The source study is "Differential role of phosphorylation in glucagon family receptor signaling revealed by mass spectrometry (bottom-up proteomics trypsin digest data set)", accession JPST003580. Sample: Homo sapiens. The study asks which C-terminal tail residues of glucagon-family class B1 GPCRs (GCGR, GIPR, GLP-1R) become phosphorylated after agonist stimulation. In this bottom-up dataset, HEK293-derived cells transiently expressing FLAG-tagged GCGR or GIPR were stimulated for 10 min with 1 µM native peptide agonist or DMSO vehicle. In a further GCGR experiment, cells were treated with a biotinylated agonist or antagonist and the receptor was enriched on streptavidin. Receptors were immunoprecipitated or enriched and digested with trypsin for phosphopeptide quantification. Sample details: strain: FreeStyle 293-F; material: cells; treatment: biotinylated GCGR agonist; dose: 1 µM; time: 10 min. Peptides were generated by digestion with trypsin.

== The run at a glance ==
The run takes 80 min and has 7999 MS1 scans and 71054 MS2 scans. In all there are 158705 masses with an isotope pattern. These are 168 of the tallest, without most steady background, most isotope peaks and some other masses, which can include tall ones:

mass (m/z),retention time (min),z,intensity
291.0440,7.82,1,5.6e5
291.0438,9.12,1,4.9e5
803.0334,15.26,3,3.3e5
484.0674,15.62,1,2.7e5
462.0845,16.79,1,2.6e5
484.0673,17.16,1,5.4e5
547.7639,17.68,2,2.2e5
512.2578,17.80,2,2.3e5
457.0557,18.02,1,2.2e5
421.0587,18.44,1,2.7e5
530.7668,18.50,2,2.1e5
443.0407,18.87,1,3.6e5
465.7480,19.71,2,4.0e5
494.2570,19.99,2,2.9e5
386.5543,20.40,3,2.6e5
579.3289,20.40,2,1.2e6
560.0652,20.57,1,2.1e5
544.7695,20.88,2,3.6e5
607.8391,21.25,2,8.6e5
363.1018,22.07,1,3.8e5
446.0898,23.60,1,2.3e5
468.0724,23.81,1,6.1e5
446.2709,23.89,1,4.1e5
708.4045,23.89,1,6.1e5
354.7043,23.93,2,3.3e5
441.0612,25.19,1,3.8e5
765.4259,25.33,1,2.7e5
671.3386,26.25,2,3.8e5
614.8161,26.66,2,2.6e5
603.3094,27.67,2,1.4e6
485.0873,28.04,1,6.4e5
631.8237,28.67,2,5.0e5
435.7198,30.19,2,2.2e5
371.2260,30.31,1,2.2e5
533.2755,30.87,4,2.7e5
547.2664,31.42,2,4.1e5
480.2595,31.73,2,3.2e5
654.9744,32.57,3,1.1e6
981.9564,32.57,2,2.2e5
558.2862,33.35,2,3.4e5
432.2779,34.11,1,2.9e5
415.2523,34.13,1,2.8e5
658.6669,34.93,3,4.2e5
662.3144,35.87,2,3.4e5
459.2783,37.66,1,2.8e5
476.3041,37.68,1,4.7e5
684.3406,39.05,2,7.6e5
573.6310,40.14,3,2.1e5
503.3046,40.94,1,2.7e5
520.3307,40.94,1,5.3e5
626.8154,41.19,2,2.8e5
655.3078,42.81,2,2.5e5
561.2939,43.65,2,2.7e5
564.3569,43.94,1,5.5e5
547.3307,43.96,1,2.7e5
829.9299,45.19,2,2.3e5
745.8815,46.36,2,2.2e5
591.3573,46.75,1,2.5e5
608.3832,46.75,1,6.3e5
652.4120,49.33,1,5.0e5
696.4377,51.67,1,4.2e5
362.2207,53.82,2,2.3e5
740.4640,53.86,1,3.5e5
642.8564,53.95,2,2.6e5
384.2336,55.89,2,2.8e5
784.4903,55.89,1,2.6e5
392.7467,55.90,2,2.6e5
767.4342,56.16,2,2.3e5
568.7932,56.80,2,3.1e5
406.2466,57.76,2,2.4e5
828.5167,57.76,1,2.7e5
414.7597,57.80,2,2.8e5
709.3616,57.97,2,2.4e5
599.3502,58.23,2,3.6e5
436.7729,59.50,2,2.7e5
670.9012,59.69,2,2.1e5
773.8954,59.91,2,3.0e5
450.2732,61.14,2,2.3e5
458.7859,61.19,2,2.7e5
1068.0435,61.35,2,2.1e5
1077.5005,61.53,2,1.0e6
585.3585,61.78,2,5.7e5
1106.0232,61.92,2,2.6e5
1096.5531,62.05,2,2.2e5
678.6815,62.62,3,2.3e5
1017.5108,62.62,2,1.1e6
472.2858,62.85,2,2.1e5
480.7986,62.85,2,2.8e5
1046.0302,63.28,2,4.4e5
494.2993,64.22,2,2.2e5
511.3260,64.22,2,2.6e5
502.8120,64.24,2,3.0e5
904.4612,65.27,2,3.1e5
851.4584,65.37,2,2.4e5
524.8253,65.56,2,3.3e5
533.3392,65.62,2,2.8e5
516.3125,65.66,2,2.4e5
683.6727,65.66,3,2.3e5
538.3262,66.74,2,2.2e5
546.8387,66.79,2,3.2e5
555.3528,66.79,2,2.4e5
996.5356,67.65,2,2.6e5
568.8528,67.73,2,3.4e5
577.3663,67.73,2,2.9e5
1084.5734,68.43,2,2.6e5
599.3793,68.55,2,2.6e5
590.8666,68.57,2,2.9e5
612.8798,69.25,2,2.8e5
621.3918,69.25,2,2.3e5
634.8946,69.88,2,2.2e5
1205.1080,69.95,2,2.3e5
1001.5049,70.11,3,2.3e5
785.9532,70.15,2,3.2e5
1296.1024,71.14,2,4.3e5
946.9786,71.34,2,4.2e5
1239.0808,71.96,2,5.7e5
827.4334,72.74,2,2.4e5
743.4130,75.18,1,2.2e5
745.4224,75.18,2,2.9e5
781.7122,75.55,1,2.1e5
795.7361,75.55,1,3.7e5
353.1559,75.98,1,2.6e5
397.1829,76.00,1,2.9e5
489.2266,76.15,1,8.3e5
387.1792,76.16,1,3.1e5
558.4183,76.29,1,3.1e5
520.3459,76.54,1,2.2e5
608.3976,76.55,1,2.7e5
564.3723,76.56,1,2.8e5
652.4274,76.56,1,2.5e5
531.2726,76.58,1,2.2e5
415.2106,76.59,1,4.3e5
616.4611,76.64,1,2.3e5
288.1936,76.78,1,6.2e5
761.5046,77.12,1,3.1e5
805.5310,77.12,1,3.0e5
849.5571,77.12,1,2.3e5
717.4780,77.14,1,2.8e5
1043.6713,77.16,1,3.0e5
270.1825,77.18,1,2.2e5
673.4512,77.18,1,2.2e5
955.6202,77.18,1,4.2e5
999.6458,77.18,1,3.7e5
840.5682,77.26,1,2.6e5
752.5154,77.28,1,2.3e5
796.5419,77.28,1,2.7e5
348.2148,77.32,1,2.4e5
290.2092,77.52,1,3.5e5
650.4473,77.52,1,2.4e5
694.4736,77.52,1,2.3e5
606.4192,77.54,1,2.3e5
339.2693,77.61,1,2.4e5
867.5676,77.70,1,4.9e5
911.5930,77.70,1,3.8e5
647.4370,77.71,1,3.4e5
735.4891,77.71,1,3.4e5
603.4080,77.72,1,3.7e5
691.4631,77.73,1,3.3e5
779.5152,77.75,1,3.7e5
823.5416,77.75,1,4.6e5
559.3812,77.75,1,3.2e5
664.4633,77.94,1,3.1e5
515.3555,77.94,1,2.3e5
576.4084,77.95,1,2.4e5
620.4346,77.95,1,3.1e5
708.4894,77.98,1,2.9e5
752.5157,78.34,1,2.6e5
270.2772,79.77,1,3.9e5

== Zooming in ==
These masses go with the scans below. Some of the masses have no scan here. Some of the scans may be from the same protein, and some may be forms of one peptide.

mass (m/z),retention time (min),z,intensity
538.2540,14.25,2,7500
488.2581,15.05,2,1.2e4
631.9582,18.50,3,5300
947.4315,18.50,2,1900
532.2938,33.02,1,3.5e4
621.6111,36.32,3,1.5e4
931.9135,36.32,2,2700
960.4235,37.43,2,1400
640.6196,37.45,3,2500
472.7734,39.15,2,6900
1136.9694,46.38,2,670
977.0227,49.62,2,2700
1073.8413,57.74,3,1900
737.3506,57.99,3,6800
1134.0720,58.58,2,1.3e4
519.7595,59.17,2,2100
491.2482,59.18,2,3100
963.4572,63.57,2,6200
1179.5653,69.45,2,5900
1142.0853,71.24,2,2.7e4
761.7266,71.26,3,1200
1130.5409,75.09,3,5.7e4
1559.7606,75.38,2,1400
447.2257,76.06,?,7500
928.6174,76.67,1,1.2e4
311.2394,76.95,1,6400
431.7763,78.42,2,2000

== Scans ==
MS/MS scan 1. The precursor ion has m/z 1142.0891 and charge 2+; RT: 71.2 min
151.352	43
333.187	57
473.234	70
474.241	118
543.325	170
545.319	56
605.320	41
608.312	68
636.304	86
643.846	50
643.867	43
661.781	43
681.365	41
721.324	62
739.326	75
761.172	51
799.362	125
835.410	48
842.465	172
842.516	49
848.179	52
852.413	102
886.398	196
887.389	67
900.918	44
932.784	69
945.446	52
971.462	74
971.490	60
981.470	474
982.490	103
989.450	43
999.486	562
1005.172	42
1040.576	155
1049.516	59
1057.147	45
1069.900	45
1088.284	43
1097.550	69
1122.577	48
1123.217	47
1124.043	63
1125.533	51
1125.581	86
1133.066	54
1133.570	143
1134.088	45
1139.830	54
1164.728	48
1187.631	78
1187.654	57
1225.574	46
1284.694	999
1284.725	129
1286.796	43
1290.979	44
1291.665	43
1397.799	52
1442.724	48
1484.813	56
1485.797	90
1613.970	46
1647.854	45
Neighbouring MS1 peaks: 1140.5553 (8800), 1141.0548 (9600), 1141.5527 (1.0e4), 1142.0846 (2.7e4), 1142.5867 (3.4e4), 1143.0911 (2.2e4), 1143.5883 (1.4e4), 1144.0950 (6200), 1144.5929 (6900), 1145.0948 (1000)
Peptide candidates:
1. FPLDYYSIPFPTPTTPLTGR (99%)
Assigned peaks: 333.187 [y3], 473.234 [b4], 543.325 [y5], 608.312 [a5], 636.304 [b5], 739.326 [int PLDYYS], 799.362 [b6], 842.465 [y8], 886.398 [b7], 971.490 [a8], 981.470 [b8-H2O], 999.486 [b8], 1040.576 [y10], 1133.066 [precursor-H2O 2+], 1133.570 [precursor-NH3 2+], 1187.631 [y11], 1225.574 [b10-H2O], 1284.694 [y12], 1397.799 [y13], 1484.813 [y14], 1647.854 [y15]

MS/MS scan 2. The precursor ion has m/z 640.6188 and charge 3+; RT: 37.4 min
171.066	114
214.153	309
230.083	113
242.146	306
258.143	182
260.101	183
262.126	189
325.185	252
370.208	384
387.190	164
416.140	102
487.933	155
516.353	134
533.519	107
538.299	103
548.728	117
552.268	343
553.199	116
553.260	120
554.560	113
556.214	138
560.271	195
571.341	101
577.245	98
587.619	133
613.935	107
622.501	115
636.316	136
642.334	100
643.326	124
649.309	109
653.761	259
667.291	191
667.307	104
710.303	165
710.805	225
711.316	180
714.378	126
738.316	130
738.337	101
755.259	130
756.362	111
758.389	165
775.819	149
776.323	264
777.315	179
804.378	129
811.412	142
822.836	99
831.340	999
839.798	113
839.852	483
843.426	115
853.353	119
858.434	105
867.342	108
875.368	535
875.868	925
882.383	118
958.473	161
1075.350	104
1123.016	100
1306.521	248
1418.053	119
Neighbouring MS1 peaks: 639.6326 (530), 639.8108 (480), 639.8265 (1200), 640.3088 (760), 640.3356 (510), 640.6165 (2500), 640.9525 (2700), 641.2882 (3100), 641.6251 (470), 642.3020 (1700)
Peptide candidates:
1. (cam)-LAQMISDHNDADFEEK (85%)
2. another sequence or form (15%)
Assigned peaks: 214.153 [a2], 242.146 [b2], 258.143 [y2-H2O], 370.208 [b3], 387.190 [y3-H2O], 416.140 [int NDAD], 552.268 [y4], 653.761 [y11 2+], 667.291 [y5], 710.303 [y12 2+], 710.805 [y12 2+ isotope], 738.337 [y6], 775.819 [y13 2+], 776.323 [y13 2+ isotope], 822.836 [b14 2+], 831.340 [y14-NH3 2+], 839.852 [y14 2+], 853.353 [y7], 875.368 [y15 2+], 875.868 [y15 2+ isotope], 1306.521 [y11]

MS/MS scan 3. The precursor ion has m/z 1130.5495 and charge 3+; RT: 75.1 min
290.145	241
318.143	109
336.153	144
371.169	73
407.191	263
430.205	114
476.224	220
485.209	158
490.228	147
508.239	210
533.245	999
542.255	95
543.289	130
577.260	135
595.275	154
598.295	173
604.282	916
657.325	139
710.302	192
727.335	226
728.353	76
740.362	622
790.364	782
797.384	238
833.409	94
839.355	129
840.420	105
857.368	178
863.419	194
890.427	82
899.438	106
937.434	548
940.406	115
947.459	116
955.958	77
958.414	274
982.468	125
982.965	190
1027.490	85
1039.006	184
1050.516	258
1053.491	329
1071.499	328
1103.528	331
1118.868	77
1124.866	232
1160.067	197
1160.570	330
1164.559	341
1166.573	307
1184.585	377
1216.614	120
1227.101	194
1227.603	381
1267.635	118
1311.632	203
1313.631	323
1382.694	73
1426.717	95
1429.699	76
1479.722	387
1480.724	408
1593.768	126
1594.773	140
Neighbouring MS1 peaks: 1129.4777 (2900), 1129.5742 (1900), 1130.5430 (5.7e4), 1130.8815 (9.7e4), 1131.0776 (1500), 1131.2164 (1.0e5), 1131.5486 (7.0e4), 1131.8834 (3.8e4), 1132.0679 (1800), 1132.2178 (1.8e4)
Peptide candidates:
1. ATYATSDFTLLELNNAANPAFNLFWAGWDR (99%)
Assigned peaks: 290.145 [y2], 318.143 [b3-H2O], 336.153 [b3], 371.169 [int NNAA], 407.191 [b4], 430.205 [int NPAF], 476.224 [y3], 490.228 [b5-H2O], 508.239 [b5], 533.245 [y4], 543.289 [int PAFNL], 577.260 [b6-H2O], 595.275 [b6], 604.282 [y5], 710.302 [b7], 740.362 [y12 2+], 790.364 [y6], 797.384 [y13 2+], 839.355 [b8-H2O], 857.368 [b8], 937.434 [y7], 940.406 [b9-H2O], 958.414 [b9], 982.468 [y17 2+], 982.965 [y17 2+ isotope], 1039.006 [y18 2+], 1050.516 [y8], 1053.491 [b10-H2O], 1071.499 [b10], 1103.528 [y19 2+], 1124.866 [precursor-NH3 3+], 1160.067 [y20 2+], 1160.570 [y20 2+ isotope], 1164.559 [y9], 1166.573 [b11-H2O], 1184.585 [b11], 1216.614 [y21 2+], 1311.632 [y10], 1313.631 [b12], 1426.717 [b13], 1479.722 [y12], 1480.724 [y12 isotope], 1593.768 [y13], 1594.773 [y13 isotope]

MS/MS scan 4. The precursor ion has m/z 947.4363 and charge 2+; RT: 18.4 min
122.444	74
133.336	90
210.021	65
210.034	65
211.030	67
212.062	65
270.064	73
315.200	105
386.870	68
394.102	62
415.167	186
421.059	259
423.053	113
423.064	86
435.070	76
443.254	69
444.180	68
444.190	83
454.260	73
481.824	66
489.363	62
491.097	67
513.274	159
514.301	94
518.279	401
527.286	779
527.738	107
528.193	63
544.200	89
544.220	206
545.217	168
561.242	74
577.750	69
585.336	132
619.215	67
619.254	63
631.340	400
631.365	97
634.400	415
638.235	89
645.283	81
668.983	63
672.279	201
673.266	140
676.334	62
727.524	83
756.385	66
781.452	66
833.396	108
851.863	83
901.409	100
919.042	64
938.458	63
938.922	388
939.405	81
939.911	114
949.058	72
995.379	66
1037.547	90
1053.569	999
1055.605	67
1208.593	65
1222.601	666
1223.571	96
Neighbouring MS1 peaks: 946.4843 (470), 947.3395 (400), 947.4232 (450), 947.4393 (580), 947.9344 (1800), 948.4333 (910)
Peptide candidates:
1. (cam)-GNWEQPQNQNQTQHK (35%)
2. another sequence or form (65%)
Assigned peaks: 444.190 [int WEQ], 544.220 [b4], 672.279 [b5], 833.396 [y13 2+], 938.922 [precursor-NH3 2+], 1222.601 [y10]

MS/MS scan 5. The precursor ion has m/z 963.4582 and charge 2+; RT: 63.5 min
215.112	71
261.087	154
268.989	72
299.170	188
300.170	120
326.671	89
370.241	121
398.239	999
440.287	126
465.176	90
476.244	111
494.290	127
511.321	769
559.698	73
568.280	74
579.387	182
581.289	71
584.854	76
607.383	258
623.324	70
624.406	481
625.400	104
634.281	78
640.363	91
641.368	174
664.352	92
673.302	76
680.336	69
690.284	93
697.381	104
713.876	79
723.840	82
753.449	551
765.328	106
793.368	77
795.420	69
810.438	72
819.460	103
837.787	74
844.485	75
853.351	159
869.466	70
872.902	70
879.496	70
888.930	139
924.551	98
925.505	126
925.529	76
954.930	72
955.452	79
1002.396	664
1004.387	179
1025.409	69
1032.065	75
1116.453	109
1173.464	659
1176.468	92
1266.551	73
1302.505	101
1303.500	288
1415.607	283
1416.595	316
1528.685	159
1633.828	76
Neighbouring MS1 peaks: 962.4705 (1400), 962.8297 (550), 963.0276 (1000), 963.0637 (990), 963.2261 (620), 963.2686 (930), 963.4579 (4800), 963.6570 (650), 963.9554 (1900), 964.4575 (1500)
Peptide candidates:
1. AINVLLEGNPDTHSWEM (99%)
Assigned peaks: 261.087 [y2-H2O], 299.170 [b3], 398.239 [b4], 440.287 [int INVL], 465.176 [y3], 494.290 [b5-NH3], 511.321 [b5], 607.383 [b6-NH3], 624.406 [b6], 753.449 [b7], 888.930 [b16 2+], 954.930 [precursor-NH3 2+], 1002.396 [y8], 1116.453 [y9], 1173.464 [y10], 1302.505 [y11], 1528.685 [y13]

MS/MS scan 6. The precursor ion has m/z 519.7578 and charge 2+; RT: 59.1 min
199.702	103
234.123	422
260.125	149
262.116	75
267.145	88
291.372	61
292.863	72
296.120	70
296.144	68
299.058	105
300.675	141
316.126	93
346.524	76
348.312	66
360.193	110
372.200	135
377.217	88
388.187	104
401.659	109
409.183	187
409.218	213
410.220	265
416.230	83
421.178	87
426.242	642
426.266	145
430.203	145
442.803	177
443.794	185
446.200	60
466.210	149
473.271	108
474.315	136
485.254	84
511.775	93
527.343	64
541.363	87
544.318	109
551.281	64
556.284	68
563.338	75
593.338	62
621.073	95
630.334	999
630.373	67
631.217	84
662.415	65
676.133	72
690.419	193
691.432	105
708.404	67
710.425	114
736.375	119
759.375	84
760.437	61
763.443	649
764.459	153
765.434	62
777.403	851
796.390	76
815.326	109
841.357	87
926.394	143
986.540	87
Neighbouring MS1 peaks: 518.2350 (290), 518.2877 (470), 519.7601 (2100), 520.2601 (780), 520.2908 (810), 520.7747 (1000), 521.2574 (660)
Peptide candidates:
1. (cam)-GFFGFPGPR (55%)
2. another sequence or form (45%)
Assigned peaks: 234.123 [a2], 262.116 [b2], 409.183 [b3], 409.218 [y4-NH3], 426.242 [y4], 466.210 [b4], 556.284 [y5-NH3], 630.334 [y6], 777.403 [y7]

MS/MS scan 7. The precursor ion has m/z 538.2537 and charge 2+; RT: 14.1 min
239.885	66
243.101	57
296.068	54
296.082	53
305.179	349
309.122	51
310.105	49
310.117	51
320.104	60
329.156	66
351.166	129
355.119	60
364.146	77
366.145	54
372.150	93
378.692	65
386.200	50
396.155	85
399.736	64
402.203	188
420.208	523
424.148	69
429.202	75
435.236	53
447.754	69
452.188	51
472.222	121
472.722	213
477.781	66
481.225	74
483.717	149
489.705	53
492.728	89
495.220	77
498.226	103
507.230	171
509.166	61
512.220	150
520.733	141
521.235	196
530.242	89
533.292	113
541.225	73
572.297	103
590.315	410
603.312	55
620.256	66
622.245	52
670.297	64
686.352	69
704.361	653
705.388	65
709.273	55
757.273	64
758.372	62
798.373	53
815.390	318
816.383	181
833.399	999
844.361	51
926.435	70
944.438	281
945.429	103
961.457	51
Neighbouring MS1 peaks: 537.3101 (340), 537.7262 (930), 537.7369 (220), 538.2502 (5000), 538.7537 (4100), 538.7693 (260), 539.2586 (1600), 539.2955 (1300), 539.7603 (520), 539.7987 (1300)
Peptide candidates:
1. (cam)-GQENGLDGTK (90%)
Assigned peaks: 305.179 [y3], 355.119 [b3-NH3], 372.150 [b3], 402.203 [y4-H2O], 420.208 [y4], 472.222 [y9-H2O 2+], 472.722 [y9-NH3 2+], 533.292 [y5], 572.297 [y6-H2O], 590.315 [y6], 686.352 [y7-H2O], 704.361 [y7], 815.390 [y8-H2O], 833.399 [y8], 944.438 [y9-NH3], 961.457 [y9]

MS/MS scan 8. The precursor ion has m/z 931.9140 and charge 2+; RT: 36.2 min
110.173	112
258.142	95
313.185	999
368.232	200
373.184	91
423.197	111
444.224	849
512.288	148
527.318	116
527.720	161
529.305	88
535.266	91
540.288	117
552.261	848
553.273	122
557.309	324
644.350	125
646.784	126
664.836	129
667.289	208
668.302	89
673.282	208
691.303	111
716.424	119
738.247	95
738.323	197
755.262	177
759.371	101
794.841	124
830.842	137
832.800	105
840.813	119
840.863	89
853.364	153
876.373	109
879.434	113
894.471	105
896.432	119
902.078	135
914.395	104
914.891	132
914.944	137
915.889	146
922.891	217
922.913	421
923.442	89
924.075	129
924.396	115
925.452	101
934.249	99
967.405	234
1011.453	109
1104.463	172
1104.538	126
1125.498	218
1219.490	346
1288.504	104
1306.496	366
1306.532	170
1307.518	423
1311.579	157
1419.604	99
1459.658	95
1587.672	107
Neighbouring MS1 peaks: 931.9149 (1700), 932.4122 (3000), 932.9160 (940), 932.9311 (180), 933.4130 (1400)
Compared with scan 2, the neutral mass is about 57.02 Da lighter. Shared peaks include scan 2's y4, y5, y6, y7 and y11. Shifted by that mass: scan 2's b3 to 313.185.
Peptide candidates:
1. LAQMISDHNDADFEEK (99%)
Assigned peaks: 258.142 [y2-H2O], 313.185 [b3], 444.224 [b4], 540.288 [b5-NH3], 552.261 [y4], 557.309 [b5], 644.350 [b6], 667.289 [y5], 738.323 [y6], 759.371 [b7], 830.842 [y14-H2O 2+], 853.364 [y7], 896.432 [b8], 922.913 [precursor-H2O 2+], 967.405 [y8], 1104.463 [y9], 1125.498 [b10], 1219.490 [y10], 1288.504 [y11-H2O], 1306.532 [y11], 1311.579 [b12], 1419.604 [y12], 1587.672 [b14]

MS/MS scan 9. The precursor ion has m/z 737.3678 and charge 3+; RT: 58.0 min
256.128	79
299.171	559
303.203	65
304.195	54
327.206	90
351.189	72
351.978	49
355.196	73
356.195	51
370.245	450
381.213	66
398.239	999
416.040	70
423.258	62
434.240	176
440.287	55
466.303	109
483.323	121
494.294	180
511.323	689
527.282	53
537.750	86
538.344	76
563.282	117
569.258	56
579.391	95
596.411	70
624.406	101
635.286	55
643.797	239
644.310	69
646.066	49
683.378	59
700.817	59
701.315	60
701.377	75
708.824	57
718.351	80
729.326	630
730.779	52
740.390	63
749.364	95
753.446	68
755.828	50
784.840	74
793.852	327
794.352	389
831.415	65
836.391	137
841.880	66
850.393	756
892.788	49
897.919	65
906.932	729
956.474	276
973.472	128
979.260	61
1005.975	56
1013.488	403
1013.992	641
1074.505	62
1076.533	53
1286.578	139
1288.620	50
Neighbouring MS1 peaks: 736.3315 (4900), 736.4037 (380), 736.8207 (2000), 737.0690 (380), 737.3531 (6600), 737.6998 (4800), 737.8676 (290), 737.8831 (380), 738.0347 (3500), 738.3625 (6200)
Against scan 5, the neutral mass is about 284.18 Da heavier. Recurring here: that scan's b3, b4, b5, b6 and b7. Shifted by that mass: that scan's y3 to 749.364 (y6 here), y8 to 1286.578 (y11 here).
Peptide candidates:
1. AINVLLEGNPDTHSWEMVGK (99%)
Assigned peaks: 299.171 [b3], 303.203 [y3], 370.245 [a4], 381.213 [b4-NH3], 398.239 [b4], 434.240 [y4], 440.287 [int INVL], 494.294 [b5-NH3], 511.323 [b5], 537.750 [y9 2+], 563.282 [y5], 596.411 [a6], 624.406 [b6], 635.286 [y11-NH3 2+], 643.797 [y11 2+], 700.817 [y12 2+], 701.315 [y12 2+ isotope], 729.326 [y13 2+], 749.364 [y6], 753.446 [b7], 784.840 [y14-H2O 2+], 793.852 [y14 2+], 794.352 [y14 2+ isotope], 836.391 [y7], 841.880 [y15-NH3 2+], 850.393 [y15 2+], 897.919 [y16-H2O 2+], 906.932 [y16 2+], 956.474 [y17 2+], 973.472 [y8], 1013.488 [y18 2+], 1013.992 [y18 2+ isotope], 1074.505 [y9], 1286.578 [y11]

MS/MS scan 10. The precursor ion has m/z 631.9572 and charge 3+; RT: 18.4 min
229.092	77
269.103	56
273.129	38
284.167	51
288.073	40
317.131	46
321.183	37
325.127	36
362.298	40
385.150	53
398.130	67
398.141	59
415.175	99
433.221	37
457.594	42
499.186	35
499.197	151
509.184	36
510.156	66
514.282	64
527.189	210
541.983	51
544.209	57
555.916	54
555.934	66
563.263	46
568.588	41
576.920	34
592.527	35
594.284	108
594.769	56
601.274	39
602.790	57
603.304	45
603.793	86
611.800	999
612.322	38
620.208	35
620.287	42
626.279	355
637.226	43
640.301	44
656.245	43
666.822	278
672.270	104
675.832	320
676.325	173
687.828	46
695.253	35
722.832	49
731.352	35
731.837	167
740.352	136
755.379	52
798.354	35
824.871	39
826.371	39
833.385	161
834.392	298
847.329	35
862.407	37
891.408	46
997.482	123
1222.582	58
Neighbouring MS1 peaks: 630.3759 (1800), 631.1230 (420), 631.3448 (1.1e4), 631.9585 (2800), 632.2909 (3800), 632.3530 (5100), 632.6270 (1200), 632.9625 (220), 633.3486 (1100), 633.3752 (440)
Peptide candidates:
1. (cam)-GNWEQPQNQNQTQHK (65%)
2. another sequence or form (35%)
Assigned peaks: 229.092 [b2], 284.167 [y2], 398.141 [b3-NH3], 415.175 [b3], 433.221 [y7-H2O 2+], 527.189 [b4-NH3], 544.209 [b4], 563.263 [y9 2+], 602.790 [y10-H2O 2+], 611.800 [y10 2+], 626.279 [precursor-NH3 3+], 666.822 [y11-H2O 2+], 672.270 [b5], 675.832 [y11 2+], 731.352 [y12-H2O 2+], 731.837 [y12-NH3 2+], 740.352 [y12 2+], 755.379 [y6], 824.871 [y13-NH3 2+], 833.385 [y13 2+], 997.482 [y8], 1222.582 [y10]

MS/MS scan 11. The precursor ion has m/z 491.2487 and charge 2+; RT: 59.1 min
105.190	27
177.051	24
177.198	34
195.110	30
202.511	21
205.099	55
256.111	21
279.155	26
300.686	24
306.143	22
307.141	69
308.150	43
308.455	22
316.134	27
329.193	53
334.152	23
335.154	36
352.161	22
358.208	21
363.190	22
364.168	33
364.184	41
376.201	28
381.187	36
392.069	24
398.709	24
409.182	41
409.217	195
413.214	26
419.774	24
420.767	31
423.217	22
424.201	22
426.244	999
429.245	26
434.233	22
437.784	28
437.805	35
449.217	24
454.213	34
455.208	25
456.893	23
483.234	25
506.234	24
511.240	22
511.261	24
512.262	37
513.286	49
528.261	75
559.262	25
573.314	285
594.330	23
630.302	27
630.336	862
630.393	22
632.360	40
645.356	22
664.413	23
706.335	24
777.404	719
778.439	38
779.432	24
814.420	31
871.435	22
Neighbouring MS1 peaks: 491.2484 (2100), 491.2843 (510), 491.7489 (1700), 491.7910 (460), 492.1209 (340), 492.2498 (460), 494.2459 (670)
Peptide candidates:
1. GFFGFPGPR (99%)
Assigned peaks: 205.099 [b2], 329.193 [y3], 334.152 [b3-H2O], 352.161 [b3], 409.182 [b4], 409.217 [y4-NH3], 426.244 [y4], 449.217 [int FGFP], 573.314 [y5], 630.336 [y6], 777.404 [y7]

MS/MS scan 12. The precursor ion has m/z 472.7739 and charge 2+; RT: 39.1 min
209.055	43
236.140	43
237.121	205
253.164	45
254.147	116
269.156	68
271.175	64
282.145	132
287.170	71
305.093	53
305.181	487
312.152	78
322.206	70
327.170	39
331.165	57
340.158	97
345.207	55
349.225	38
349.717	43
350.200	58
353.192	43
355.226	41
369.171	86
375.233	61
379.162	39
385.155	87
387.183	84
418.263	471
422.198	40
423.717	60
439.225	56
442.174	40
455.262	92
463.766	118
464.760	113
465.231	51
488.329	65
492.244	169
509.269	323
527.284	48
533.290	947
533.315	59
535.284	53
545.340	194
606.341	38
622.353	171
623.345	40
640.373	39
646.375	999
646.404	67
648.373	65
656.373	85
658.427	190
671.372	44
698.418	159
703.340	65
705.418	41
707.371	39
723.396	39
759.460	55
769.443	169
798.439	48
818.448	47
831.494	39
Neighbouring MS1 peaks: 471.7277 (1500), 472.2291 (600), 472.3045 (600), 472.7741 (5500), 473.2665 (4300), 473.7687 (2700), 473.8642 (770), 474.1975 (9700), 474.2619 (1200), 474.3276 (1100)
Peptide candidates:
1. (cam)-QLIDITGK (80%)
2. another sequence or form (20%)
Assigned peaks: 271.175 [a2], 282.145 [b2-NH3], 287.170 [y3-H2O], 305.181 [y3], 418.263 [y4], 463.766 [precursor-H2O 2+], 509.269 [b4-H2O], 527.284 [b4], 533.290 [y5], 622.353 [b5-H2O], 623.345 [b5-NH3], 640.373 [b5], 646.375 [y6], 723.396 [b6-H2O], 759.460 [y7], 798.439 [b7]

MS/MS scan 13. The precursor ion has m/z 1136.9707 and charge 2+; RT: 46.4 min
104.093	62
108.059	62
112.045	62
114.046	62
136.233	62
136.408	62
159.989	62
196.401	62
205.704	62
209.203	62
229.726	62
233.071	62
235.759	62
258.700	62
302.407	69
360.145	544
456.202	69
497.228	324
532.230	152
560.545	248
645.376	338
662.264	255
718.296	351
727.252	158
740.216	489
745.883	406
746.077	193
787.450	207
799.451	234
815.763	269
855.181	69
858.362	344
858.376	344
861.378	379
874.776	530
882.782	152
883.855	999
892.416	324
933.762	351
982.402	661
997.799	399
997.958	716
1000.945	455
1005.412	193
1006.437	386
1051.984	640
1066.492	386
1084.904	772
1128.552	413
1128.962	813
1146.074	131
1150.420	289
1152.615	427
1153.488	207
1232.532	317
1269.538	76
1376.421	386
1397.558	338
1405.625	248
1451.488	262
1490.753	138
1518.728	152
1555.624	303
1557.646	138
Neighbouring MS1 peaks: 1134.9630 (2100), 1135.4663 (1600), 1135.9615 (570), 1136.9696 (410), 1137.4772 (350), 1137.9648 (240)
Peptide candidates: no reliable match

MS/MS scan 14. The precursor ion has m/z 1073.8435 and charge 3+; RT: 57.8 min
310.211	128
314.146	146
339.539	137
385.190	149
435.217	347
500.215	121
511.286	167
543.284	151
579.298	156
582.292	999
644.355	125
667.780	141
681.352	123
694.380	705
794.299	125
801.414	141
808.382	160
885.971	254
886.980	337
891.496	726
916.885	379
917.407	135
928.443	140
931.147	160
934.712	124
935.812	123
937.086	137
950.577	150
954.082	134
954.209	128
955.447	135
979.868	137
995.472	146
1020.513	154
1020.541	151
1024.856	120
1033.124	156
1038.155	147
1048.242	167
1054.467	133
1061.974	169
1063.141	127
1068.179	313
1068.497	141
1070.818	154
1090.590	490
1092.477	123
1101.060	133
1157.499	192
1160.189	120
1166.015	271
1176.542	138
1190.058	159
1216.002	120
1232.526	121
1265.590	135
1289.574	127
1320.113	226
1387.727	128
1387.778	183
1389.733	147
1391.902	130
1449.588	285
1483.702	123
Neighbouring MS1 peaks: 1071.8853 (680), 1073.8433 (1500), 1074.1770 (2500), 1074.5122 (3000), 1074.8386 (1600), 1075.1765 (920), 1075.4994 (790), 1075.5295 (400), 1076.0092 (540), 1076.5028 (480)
Peptide candidates:
1. TPSTMEND(cam)SSNLDPSQAPSLAQPLVFSNSK (10%)
2. TPSTME(cam)NDSSNLDPSQAPSLAQPLVFSNSK (10%)
3. (cam)-TPSTMENDSSNLDPSQAPSLAQPLVFSNSK (10%)
4. another sequence or form (70%)
Same sequence; the site is what is uncertain.
Assigned peaks for the first candidate: 310.211 [int PLV], 435.217 [y4], 500.215 [b5-H2O], 582.292 [y5], 681.352 [y6], 694.380 [y13 2+], 885.971 [y17 2+], 891.496 [y8], 1068.179 [precursor-NH3 3+], 1090.590 [y10], 1387.778 [y13], 1449.588 [b13]

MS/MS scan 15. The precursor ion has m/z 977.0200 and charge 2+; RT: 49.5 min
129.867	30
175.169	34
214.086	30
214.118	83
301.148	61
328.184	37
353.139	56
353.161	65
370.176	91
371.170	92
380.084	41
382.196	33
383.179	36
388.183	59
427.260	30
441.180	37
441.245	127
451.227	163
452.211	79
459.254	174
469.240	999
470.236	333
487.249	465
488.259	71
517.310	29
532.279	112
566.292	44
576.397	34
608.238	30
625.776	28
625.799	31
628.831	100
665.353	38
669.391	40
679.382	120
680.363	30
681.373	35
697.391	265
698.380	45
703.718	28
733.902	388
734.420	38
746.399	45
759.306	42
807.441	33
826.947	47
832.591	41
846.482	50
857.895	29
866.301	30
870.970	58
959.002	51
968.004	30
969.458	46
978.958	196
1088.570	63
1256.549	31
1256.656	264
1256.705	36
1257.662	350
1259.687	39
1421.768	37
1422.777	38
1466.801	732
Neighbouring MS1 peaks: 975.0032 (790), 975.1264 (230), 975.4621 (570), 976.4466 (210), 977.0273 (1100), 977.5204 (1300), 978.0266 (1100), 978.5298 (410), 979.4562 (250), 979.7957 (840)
Peptide candidates:
1. NVSSVPLPAENVTITAGQR (85%)
2. another sequence or form (15%)
Assigned peaks: 214.118 [b2], 301.148 [b3], 370.176 [b4-H2O], 388.183 [b4], 459.254 [a5], 469.240 [b5-H2O], 487.249 [b5], 532.279 [y5], 566.292 [b6-H2O], 628.831 [y12 2+], 669.391 [a7], 679.382 [b7-H2O], 680.363 [b7-NH3], 697.391 [b7], 733.902 [y14 2+], 826.947 [y16 2+], 968.004 [precursor-H2O 2+], 1088.570 [y10], 1256.656 [y12], 1257.662 [y12 isotope], 1421.768 [b14], 1422.777 [b14 isotope], 1466.801 [y14]

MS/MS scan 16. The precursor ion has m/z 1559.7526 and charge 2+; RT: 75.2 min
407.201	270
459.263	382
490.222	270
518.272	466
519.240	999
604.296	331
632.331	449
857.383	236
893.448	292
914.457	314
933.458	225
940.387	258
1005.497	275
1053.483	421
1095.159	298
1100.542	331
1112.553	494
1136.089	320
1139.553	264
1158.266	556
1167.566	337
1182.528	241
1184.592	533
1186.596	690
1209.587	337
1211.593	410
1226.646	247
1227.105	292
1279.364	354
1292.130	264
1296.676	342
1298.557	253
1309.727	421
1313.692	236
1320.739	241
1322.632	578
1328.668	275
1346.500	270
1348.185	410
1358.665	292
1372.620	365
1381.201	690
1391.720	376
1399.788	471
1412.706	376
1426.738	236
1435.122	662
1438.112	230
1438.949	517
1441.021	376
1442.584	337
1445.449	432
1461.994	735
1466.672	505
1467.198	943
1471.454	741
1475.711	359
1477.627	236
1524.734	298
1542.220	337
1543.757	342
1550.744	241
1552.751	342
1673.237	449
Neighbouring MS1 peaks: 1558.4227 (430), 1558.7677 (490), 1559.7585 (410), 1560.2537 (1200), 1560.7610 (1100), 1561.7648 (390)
Compared with scan 3, this peptide measures about 271.14 Da lighter. The peaks in common include that scan's b4, b8, b11 and b13. Shifted by that mass: scan 3's y6 to 519.240 (y4 here), y13 to 1322.632 (y11 here).
Peptide candidates:
1. ATYATSDFTLLELNNAANPAFNLFWAGW (60%)
2. another sequence or form (40%)
Assigned peaks: 407.201 [b4], 490.222 [b5-H2O], 519.240 [y4], 857.383 [b8], 893.448 [y7], 940.387 [b9-H2O], 1053.483 [b10-H2O], 1184.592 [b11], 1322.632 [y11], 1426.738 [b13], 1550.744 [precursor-H2O 2+]

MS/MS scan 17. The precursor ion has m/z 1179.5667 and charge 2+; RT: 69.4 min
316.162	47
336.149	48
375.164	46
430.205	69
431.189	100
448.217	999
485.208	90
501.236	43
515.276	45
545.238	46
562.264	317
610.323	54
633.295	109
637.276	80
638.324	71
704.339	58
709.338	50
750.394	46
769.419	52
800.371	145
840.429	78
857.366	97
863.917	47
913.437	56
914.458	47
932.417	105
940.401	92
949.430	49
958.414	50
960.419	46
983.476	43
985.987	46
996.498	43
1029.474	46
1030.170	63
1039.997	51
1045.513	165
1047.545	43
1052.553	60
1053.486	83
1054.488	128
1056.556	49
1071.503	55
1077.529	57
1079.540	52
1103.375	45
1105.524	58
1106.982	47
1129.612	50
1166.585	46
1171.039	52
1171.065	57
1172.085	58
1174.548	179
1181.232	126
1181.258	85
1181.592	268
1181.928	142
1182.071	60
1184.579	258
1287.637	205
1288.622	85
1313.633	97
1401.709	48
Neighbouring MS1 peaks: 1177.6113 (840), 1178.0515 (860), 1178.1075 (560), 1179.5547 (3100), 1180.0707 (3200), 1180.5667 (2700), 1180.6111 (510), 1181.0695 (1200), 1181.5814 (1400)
Compared with scan 3, this peptide measures about 1031.51 Da lighter. Shared peaks include that scan's b3, b8, b9, b10, b11 and b12. Moved by the same mass: scan 3's y12 to 448.217 (y4 here), y13 to 562.264 (y5 here).
Peptide candidates:
1. ATYATSDFTLLELNNAANPAFN (99%)
Assigned peaks: 336.149 [b3], 430.205 [y4-H2O], 431.189 [y4-NH3], 448.217 [y4], 545.238 [y5-NH3], 562.264 [y5], 633.295 [y6], 704.339 [y7], 857.366 [b8], 932.417 [y9], 940.401 [b9-H2O], 958.414 [b9], 1045.513 [y10], 1053.486 [b10-H2O], 1071.503 [b10], 1166.585 [b11-H2O], 1171.065 [precursor-NH3 2+], 1174.548 [y11], 1184.579 [b11], 1287.637 [y12], 1313.633 [b12]

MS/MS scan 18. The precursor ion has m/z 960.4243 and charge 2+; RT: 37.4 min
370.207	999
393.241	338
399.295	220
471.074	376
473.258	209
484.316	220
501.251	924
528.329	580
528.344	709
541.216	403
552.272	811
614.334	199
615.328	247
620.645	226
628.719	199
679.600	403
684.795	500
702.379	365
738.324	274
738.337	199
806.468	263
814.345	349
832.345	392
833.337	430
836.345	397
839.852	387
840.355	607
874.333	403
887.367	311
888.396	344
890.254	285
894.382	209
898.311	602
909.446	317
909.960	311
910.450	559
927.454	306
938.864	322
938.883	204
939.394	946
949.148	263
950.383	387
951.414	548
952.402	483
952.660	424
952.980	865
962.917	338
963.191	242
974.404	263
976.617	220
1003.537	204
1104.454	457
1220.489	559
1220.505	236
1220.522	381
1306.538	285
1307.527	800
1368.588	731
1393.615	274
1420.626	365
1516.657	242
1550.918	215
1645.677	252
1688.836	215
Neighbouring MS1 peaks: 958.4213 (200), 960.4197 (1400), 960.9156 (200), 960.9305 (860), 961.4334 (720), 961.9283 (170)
The same neutral mass as scan 2, in a different charge state and at about the same time. The peaks in common include scan 2's b3, y4, y6, y11 and y14 2+.
Peptide candidates:
1. (cam)-LAQMISDHNDADFEEK (70%)
2. another sequence or form (30%)
Assigned peaks: 370.207 [b3], 501.251 [b4], 552.272 [y4], 614.334 [b5], 684.795 [b12 2+], 738.324 [y6], 814.345 [b14-NH3 2+], 836.345 [y7-NH3], 839.852 [y14 2+], 840.355 [y14 2+ isotope], 887.367 [b15 2+], 950.383 [y8-NH3], 951.414 [precursor-H2O 2+], 1104.454 [y9], 1306.538 [y11], 1368.588 [b12]

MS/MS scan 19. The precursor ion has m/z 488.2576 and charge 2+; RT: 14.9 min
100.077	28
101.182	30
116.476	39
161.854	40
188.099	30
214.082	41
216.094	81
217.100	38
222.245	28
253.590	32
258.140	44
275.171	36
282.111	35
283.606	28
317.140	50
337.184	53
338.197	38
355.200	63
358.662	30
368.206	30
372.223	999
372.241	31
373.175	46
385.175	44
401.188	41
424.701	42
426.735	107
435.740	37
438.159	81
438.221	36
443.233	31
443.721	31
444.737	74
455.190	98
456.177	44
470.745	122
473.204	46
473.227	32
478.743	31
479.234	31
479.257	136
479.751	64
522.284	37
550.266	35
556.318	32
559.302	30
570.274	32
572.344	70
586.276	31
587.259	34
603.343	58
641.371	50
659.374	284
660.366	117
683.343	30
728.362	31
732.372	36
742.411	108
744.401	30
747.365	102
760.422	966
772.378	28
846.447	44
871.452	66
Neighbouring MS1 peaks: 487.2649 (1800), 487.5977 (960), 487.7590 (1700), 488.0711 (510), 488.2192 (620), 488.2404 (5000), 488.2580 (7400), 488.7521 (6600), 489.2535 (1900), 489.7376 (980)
Peptide candidates:
1. SQTSSIPQK (99%)
Assigned peaks: 216.094 [b2], 258.140 [y2-NH3], 275.171 [y2], 317.140 [b3], 355.200 [y3-NH3], 372.223 [y3], 435.740 [y8-H2O 2+], 444.737 [y8 2+], 473.204 [b5-H2O], 479.257 [precursor-H2O 2+], 479.751 [precursor-NH3 2+], 572.344 [y5], 586.276 [b6-H2O], 587.259 [b6-NH3], 641.371 [y6-H2O], 659.374 [y6], 683.343 [b7-H2O], 742.411 [y7-H2O], 760.422 [y7], 871.452 [y8-NH3]

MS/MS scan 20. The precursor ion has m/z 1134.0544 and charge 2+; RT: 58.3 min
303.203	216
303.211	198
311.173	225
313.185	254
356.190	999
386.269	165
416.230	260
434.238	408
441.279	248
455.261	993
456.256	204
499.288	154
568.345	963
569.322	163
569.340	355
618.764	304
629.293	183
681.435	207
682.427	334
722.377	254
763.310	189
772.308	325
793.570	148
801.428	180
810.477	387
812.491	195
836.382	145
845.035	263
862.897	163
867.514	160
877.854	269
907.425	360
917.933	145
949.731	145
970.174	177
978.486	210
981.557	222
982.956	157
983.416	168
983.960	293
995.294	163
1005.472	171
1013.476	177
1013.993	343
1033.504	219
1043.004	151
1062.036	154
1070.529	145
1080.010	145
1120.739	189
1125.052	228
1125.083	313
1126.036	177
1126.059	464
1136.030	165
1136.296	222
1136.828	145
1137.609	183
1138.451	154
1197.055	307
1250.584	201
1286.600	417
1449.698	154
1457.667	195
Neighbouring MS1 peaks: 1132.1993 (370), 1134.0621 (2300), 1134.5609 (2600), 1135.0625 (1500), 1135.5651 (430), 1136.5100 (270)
Against scan 9, the neutral mass is about 57.01 Da heavier. Recurring here: scan 9's y3, y4, y7, y11 and y18 2+. Shifted by that mass: scan 9's b3 to 356.190, b4 to 455.261, b5 to 568.345, b6 to 681.435, b7 to 810.477.
Peptide candidates:
1. (cam)-AINVLLEGNPDTHSWEMVGK (75%)
2. another sequence or form (25%)
Assigned peaks: 303.203 [y3], 356.190 [b3], 416.230 [y4-H2O], 434.238 [y4], 455.261 [b4], 568.345 [b5], 681.435 [b6], 810.477 [b7], 836.382 [y7], 982.956 [b17 2+], 1013.476 [y18 2+], 1125.052 [precursor-H2O 2+], 1286.600 [y11], 1457.667 [y13]

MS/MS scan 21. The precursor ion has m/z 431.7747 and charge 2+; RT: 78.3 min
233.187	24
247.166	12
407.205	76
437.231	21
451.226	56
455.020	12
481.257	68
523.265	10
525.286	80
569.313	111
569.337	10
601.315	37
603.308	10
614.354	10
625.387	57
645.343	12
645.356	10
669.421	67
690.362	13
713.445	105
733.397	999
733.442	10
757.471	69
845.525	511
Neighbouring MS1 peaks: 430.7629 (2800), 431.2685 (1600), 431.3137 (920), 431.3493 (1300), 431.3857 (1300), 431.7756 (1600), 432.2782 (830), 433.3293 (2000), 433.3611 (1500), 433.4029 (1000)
Peptide candidates: no confident match

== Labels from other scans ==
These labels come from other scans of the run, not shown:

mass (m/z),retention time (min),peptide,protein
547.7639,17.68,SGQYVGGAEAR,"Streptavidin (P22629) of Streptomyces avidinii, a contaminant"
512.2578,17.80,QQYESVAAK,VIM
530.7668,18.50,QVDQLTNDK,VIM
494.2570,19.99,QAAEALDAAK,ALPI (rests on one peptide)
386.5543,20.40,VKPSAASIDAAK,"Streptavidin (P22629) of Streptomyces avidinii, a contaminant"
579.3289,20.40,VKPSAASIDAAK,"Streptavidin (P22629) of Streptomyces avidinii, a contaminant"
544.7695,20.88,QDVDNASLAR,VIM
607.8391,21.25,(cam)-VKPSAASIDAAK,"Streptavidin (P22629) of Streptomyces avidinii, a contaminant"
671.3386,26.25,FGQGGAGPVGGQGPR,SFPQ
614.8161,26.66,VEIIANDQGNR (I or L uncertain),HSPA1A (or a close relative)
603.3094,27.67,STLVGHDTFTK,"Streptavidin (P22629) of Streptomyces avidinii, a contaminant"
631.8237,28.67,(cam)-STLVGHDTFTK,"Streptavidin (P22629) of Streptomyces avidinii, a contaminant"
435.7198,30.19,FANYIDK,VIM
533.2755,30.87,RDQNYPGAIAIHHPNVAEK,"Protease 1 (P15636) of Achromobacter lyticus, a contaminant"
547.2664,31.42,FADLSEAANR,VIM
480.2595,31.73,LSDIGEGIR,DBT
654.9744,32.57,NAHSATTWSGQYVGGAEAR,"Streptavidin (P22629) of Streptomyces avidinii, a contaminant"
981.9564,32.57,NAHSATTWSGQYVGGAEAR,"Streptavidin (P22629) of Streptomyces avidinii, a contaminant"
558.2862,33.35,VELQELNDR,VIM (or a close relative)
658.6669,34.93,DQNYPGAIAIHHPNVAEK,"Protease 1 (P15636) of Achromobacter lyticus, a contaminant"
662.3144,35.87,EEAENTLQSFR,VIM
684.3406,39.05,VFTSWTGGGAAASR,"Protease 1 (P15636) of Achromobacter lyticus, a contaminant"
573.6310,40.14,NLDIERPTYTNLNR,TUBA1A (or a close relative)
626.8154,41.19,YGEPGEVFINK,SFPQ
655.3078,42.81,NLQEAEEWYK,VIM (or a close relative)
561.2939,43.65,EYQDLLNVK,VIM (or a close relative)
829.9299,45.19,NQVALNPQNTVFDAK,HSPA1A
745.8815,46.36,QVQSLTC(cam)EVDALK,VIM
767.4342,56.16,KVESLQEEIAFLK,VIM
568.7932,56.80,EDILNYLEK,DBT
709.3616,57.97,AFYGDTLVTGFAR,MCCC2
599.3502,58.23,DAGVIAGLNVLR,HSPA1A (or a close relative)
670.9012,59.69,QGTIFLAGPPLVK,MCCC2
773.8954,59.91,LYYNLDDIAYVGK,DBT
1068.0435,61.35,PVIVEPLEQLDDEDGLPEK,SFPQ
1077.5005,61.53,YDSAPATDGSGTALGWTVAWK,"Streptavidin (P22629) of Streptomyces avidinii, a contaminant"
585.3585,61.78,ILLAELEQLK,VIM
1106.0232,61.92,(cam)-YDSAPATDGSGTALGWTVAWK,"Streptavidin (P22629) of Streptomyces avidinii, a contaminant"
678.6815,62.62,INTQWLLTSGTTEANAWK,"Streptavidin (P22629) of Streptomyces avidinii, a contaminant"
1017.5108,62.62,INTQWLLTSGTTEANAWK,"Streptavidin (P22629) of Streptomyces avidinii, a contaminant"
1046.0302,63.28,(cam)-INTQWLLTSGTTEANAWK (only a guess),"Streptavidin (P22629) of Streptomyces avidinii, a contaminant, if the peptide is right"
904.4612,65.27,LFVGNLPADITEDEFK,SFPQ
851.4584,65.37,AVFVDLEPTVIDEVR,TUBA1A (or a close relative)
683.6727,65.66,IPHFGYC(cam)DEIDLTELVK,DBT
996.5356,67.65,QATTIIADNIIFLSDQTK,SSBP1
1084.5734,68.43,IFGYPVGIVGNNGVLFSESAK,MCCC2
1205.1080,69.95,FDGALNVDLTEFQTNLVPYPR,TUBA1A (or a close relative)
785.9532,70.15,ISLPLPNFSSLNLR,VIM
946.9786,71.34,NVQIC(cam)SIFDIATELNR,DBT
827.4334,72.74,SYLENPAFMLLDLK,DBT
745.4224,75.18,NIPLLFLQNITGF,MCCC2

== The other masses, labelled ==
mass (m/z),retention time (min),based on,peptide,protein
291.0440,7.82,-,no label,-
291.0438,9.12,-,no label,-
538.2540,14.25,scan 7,(cam)-GQENGLDGTK,UBAP2L
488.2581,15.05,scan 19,SQTSSIPQK,UBAP2L
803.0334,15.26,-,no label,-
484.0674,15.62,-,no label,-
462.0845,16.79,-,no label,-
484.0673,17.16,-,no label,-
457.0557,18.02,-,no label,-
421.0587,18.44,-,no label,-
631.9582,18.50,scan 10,(cam)-GNWEQPQNQNQTQHK (uncertain),"UBAP2L, if the peptide is right"
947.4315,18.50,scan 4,(cam)-GNWEQPQNQNQTQHK (only a guess),"UBAP2L, if the peptide is right"
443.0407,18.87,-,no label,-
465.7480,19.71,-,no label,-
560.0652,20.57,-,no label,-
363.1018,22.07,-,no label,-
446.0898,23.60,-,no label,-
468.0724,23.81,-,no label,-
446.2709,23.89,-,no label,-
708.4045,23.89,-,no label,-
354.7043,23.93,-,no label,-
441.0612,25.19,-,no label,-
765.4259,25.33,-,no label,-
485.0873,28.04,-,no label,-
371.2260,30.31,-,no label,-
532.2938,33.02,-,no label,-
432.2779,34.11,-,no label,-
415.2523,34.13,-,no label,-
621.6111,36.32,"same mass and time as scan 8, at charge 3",LAQMISDHNDADFEEK,UBAP2L
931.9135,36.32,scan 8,LAQMISDHNDADFEEK,UBAP2L
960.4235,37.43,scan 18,(cam)-LAQMISDHNDADFEEK (uncertain),"UBAP2L, if the peptide is right"
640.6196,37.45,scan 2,(cam)-LAQMISDHNDADFEEK,UBAP2L
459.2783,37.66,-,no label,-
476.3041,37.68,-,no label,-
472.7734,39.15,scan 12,(cam)-QLIDITGK (uncertain),"UBAP2L, if the peptide is right"
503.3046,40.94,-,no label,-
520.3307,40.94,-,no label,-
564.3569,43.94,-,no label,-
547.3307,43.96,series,"probably a PEG-type polymer or detergent, one of a series with steps of C2H4O",-
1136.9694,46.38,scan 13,no label,-
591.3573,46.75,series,"probably a PEG-type polymer or detergent, one of a series with steps of C2H4O",-
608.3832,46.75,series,"probably a PEG-type polymer or detergent, one of a series with steps of C2H4O",-
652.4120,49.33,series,"probably a PEG-type polymer or detergent, one of a series with steps of C2H4O",-
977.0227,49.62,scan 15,NVSSVPLPAENVTITAGQR,UBAP2L
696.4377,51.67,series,"probably a PEG-type polymer or detergent, one of a series with steps of C2H4O",-
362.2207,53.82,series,"probably a PEG-type polymer or detergent, one of a series with steps of C2H4O",-
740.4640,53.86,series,"probably a PEG-type polymer or detergent, one of a series with steps of C2H4O",-
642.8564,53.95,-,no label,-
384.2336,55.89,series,"probably a PEG-type polymer or detergent, one of a series with steps of C2H4O",-
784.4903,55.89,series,"probably a PEG-type polymer or detergent, one of a series with steps of C2H4O",-
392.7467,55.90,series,"probably a PEG-type polymer or detergent, one of a series with steps of C2H4O",-
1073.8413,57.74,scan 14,TPSTMEND(cam)SSNLDPSQAPSLAQPLVFSNSK (only a guess),"UBAP2L, if the peptide is right"
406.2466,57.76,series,"probably a PEG-type polymer or detergent, one of a series with steps of C2H4O",-
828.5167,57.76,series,"probably a PEG-type polymer or detergent, one of a series with steps of C2H4O",-
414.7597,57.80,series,"probably a PEG-type polymer or detergent, one of a series with steps of C2H4O",-
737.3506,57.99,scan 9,AINVLLEGNPDTHSWEMVGK,UBAP2L
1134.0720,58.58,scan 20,(cam)-AINVLLEGNPDTHSWEMVGK (uncertain),"UBAP2L, if the peptide is right"
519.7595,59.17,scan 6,(cam)-GFFGFPGPR (uncertain),"HAX1, if the peptide is right"
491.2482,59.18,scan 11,GFFGFPGPR,HAX1
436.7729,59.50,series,"probably a PEG-type polymer or detergent, one of a series with steps of C2H4O",-
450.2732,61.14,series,"probably a PEG-type polymer or detergent, one of a series with steps of C2H4O",-
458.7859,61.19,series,"probably a PEG-type polymer or detergent, one of a series with steps of C2H4O",-
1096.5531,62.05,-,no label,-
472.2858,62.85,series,"probably a PEG-type polymer or detergent, one of a series with steps of C2H4O",-
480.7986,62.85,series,"probably a PEG-type polymer or detergent, one of a series with steps of C2H4O",-
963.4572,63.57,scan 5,AINVLLEGNPDTHSWEM,UBAP2L
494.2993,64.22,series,"probably a PEG-type polymer or detergent, one of a series with steps of C2H4O",-
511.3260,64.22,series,"probably a PEG-type polymer or detergent, one of a series with steps of C2H4O",-
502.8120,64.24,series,"probably a PEG-type polymer or detergent, one of a series with steps of C2H4O",-
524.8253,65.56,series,"probably a PEG-type polymer or detergent, one of a series with steps of C2H4O",-
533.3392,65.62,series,"probably a PEG-type polymer or detergent, one of a series with steps of C2H4O",-
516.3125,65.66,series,"probably a PEG-type polymer or detergent, one of a series with steps of C2H4O",-
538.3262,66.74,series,"probably a PEG-type polymer or detergent, one of a series with steps of C2H4O",-
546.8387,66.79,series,"probably a PEG-type polymer or detergent, one of a series with steps of C2H4O",-
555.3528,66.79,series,"probably a PEG-type polymer or detergent, one of a series with steps of C2H4O",-
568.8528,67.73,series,"probably a PEG-type polymer or detergent, one of a series with steps of C2H4O",-
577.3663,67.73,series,"probably a PEG-type polymer or detergent, one of a series with steps of C2H4O",-
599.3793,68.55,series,"probably a PEG-type polymer or detergent, one of a series with steps of C2H4O",-
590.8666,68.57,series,"probably a PEG-type polymer or detergent, one of a series with steps of C2H4O",-
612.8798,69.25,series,"probably a PEG-type polymer or detergent, one of a series with steps of C2H4O",-
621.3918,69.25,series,"probably a PEG-type polymer or detergent, one of a series with steps of C2H4O",-
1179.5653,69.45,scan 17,ATYATSDFTLLELNNAANPAFN,"Protease 1 (P15636) of Achromobacter lyticus, a contaminant"
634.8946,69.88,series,"probably a PEG-type polymer or detergent, one of a series with steps of C2H4O",-
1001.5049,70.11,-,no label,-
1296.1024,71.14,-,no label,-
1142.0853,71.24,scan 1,FPLDYYSIPFPTPTTPLTGR,UBAP2L
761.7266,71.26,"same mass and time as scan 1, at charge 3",FPLDYYSIPFPTPTTPLTGR,UBAP2L
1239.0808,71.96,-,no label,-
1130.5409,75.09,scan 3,ATYATSDFTLLELNNAANPAFNLFWAGWDR,"Protease 1 (P15636) of Achromobacter lyticus, a contaminant"
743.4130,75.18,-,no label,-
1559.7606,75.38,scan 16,ATYATSDFTLLELNNAANPAFNLFWAGW (uncertain),"Protease 1 (P15636) of Achromobacter lyticus, a contaminant, if the peptide is right"
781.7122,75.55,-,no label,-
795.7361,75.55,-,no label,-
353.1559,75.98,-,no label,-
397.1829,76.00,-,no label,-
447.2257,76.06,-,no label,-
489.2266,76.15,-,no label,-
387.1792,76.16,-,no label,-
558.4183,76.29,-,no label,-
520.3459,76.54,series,"probably a PEG-type polymer or detergent, one of a series with steps of C2H4O",-
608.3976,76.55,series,"probably a PEG-type polymer or detergent, one of a series with steps of C2H4O",-
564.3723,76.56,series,"probably a PEG-type polymer or detergent, one of a series with steps of C2H4O",-
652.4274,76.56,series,"probably a PEG-type polymer or detergent, one of a series with steps of C2H4O",-
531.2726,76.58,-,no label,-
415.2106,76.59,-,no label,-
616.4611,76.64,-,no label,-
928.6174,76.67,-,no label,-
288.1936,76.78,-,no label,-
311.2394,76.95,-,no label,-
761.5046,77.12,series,"probably a PEG-type polymer or detergent, one of a series with steps of C2H4O",-
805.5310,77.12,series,"probably a PEG-type polymer or detergent, one of a series with steps of C2H4O",-
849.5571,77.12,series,"probably a PEG-type polymer or detergent, one of a series with steps of C2H4O",-
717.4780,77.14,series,"probably a PEG-type polymer or detergent, one of a series with steps of C2H4O",-
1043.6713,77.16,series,"probably a PEG-type polymer or detergent, one of a series with steps of C2H4O",-
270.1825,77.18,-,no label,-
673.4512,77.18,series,"probably a PEG-type polymer or detergent, one of a series with steps of C2H4O",-
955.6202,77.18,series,"probably a PEG-type polymer or detergent, one of a series with steps of C2H4O",-
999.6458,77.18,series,"probably a PEG-type polymer or detergent, one of a series with steps of C2H4O",-
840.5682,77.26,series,"probably a PEG-type polymer or detergent, one of a series with steps of C2H4O",-
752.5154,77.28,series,"probably a PEG-type polymer or detergent, one of a series with steps of C2H4O",-
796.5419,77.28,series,"probably a PEG-type polymer or detergent, one of a series with steps of C2H4O",-
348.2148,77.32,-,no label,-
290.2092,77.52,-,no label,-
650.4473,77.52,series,"probably a PEG-type polymer or detergent, one of a series with steps of C2H4O",-
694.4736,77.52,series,"probably a PEG-type polymer or detergent, one of a series with steps of C2H4O",-
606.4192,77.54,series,"probably a PEG-type polymer or detergent, one of a series with steps of C2H4O",-
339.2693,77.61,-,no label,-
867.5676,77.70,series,"probably a PEG-type polymer or detergent, one of a series with steps of C2H4O",-
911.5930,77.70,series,"probably a PEG-type polymer or detergent, one of a series with steps of C2H4O",-
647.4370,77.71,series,"probably a PEG-type polymer or detergent, one of a series with steps of C2H4O",-
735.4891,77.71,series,"probably a PEG-type polymer or detergent, one of a series with steps of C2H4O",-
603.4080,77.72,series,"probably a PEG-type polymer or detergent, one of a series with steps of C2H4O",-
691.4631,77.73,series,"probably a PEG-type polymer or detergent, one of a series with steps of C2H4O",-
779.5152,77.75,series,"probably a PEG-type polymer or detergent, one of a series with steps of C2H4O",-
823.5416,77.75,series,"probably a PEG-type polymer or detergent, one of a series with steps of C2H4O",-
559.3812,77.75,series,"probably a PEG-type polymer or detergent, one of a series with steps of C2H4O",-
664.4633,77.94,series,"probably a PEG-type polymer or detergent, one of a series with steps of C2H4O",-
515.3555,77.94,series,"probably a PEG-type polymer or detergent, one of a series with steps of C2H4O",-
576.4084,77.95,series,"probably a PEG-type polymer or detergent, one of a series with steps of C2H4O",-
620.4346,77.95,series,"probably a PEG-type polymer or detergent, one of a series with steps of C2H4O",-
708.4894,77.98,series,"probably a PEG-type polymer or detergent, one of a series with steps of C2H4O",-
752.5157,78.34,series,"probably a PEG-type polymer or detergent, one of a series with steps of C2H4O",-
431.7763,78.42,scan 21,no label,-
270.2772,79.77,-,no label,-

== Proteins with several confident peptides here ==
- Scans 1, 2, 5, 7, 8, 9, 15 and 19: 7 peptides of Ubiquitin-associated protein 2-like (UBAP2L, Q14157). These scans cover residues 38-53, 82-101, 152-161, 263-281, 830-849 and 1063-1071 of its 1087 residues. Scans 4, 10, 12, 14, 18 and 20 may belong here too.
- Scans 3 and 17: 2 peptides of Protease 1 (P15636, Achromobacter lyticus), a common contaminant. These scans cover residues 312-341 of its 653 residues. Scan 16 may belong here too.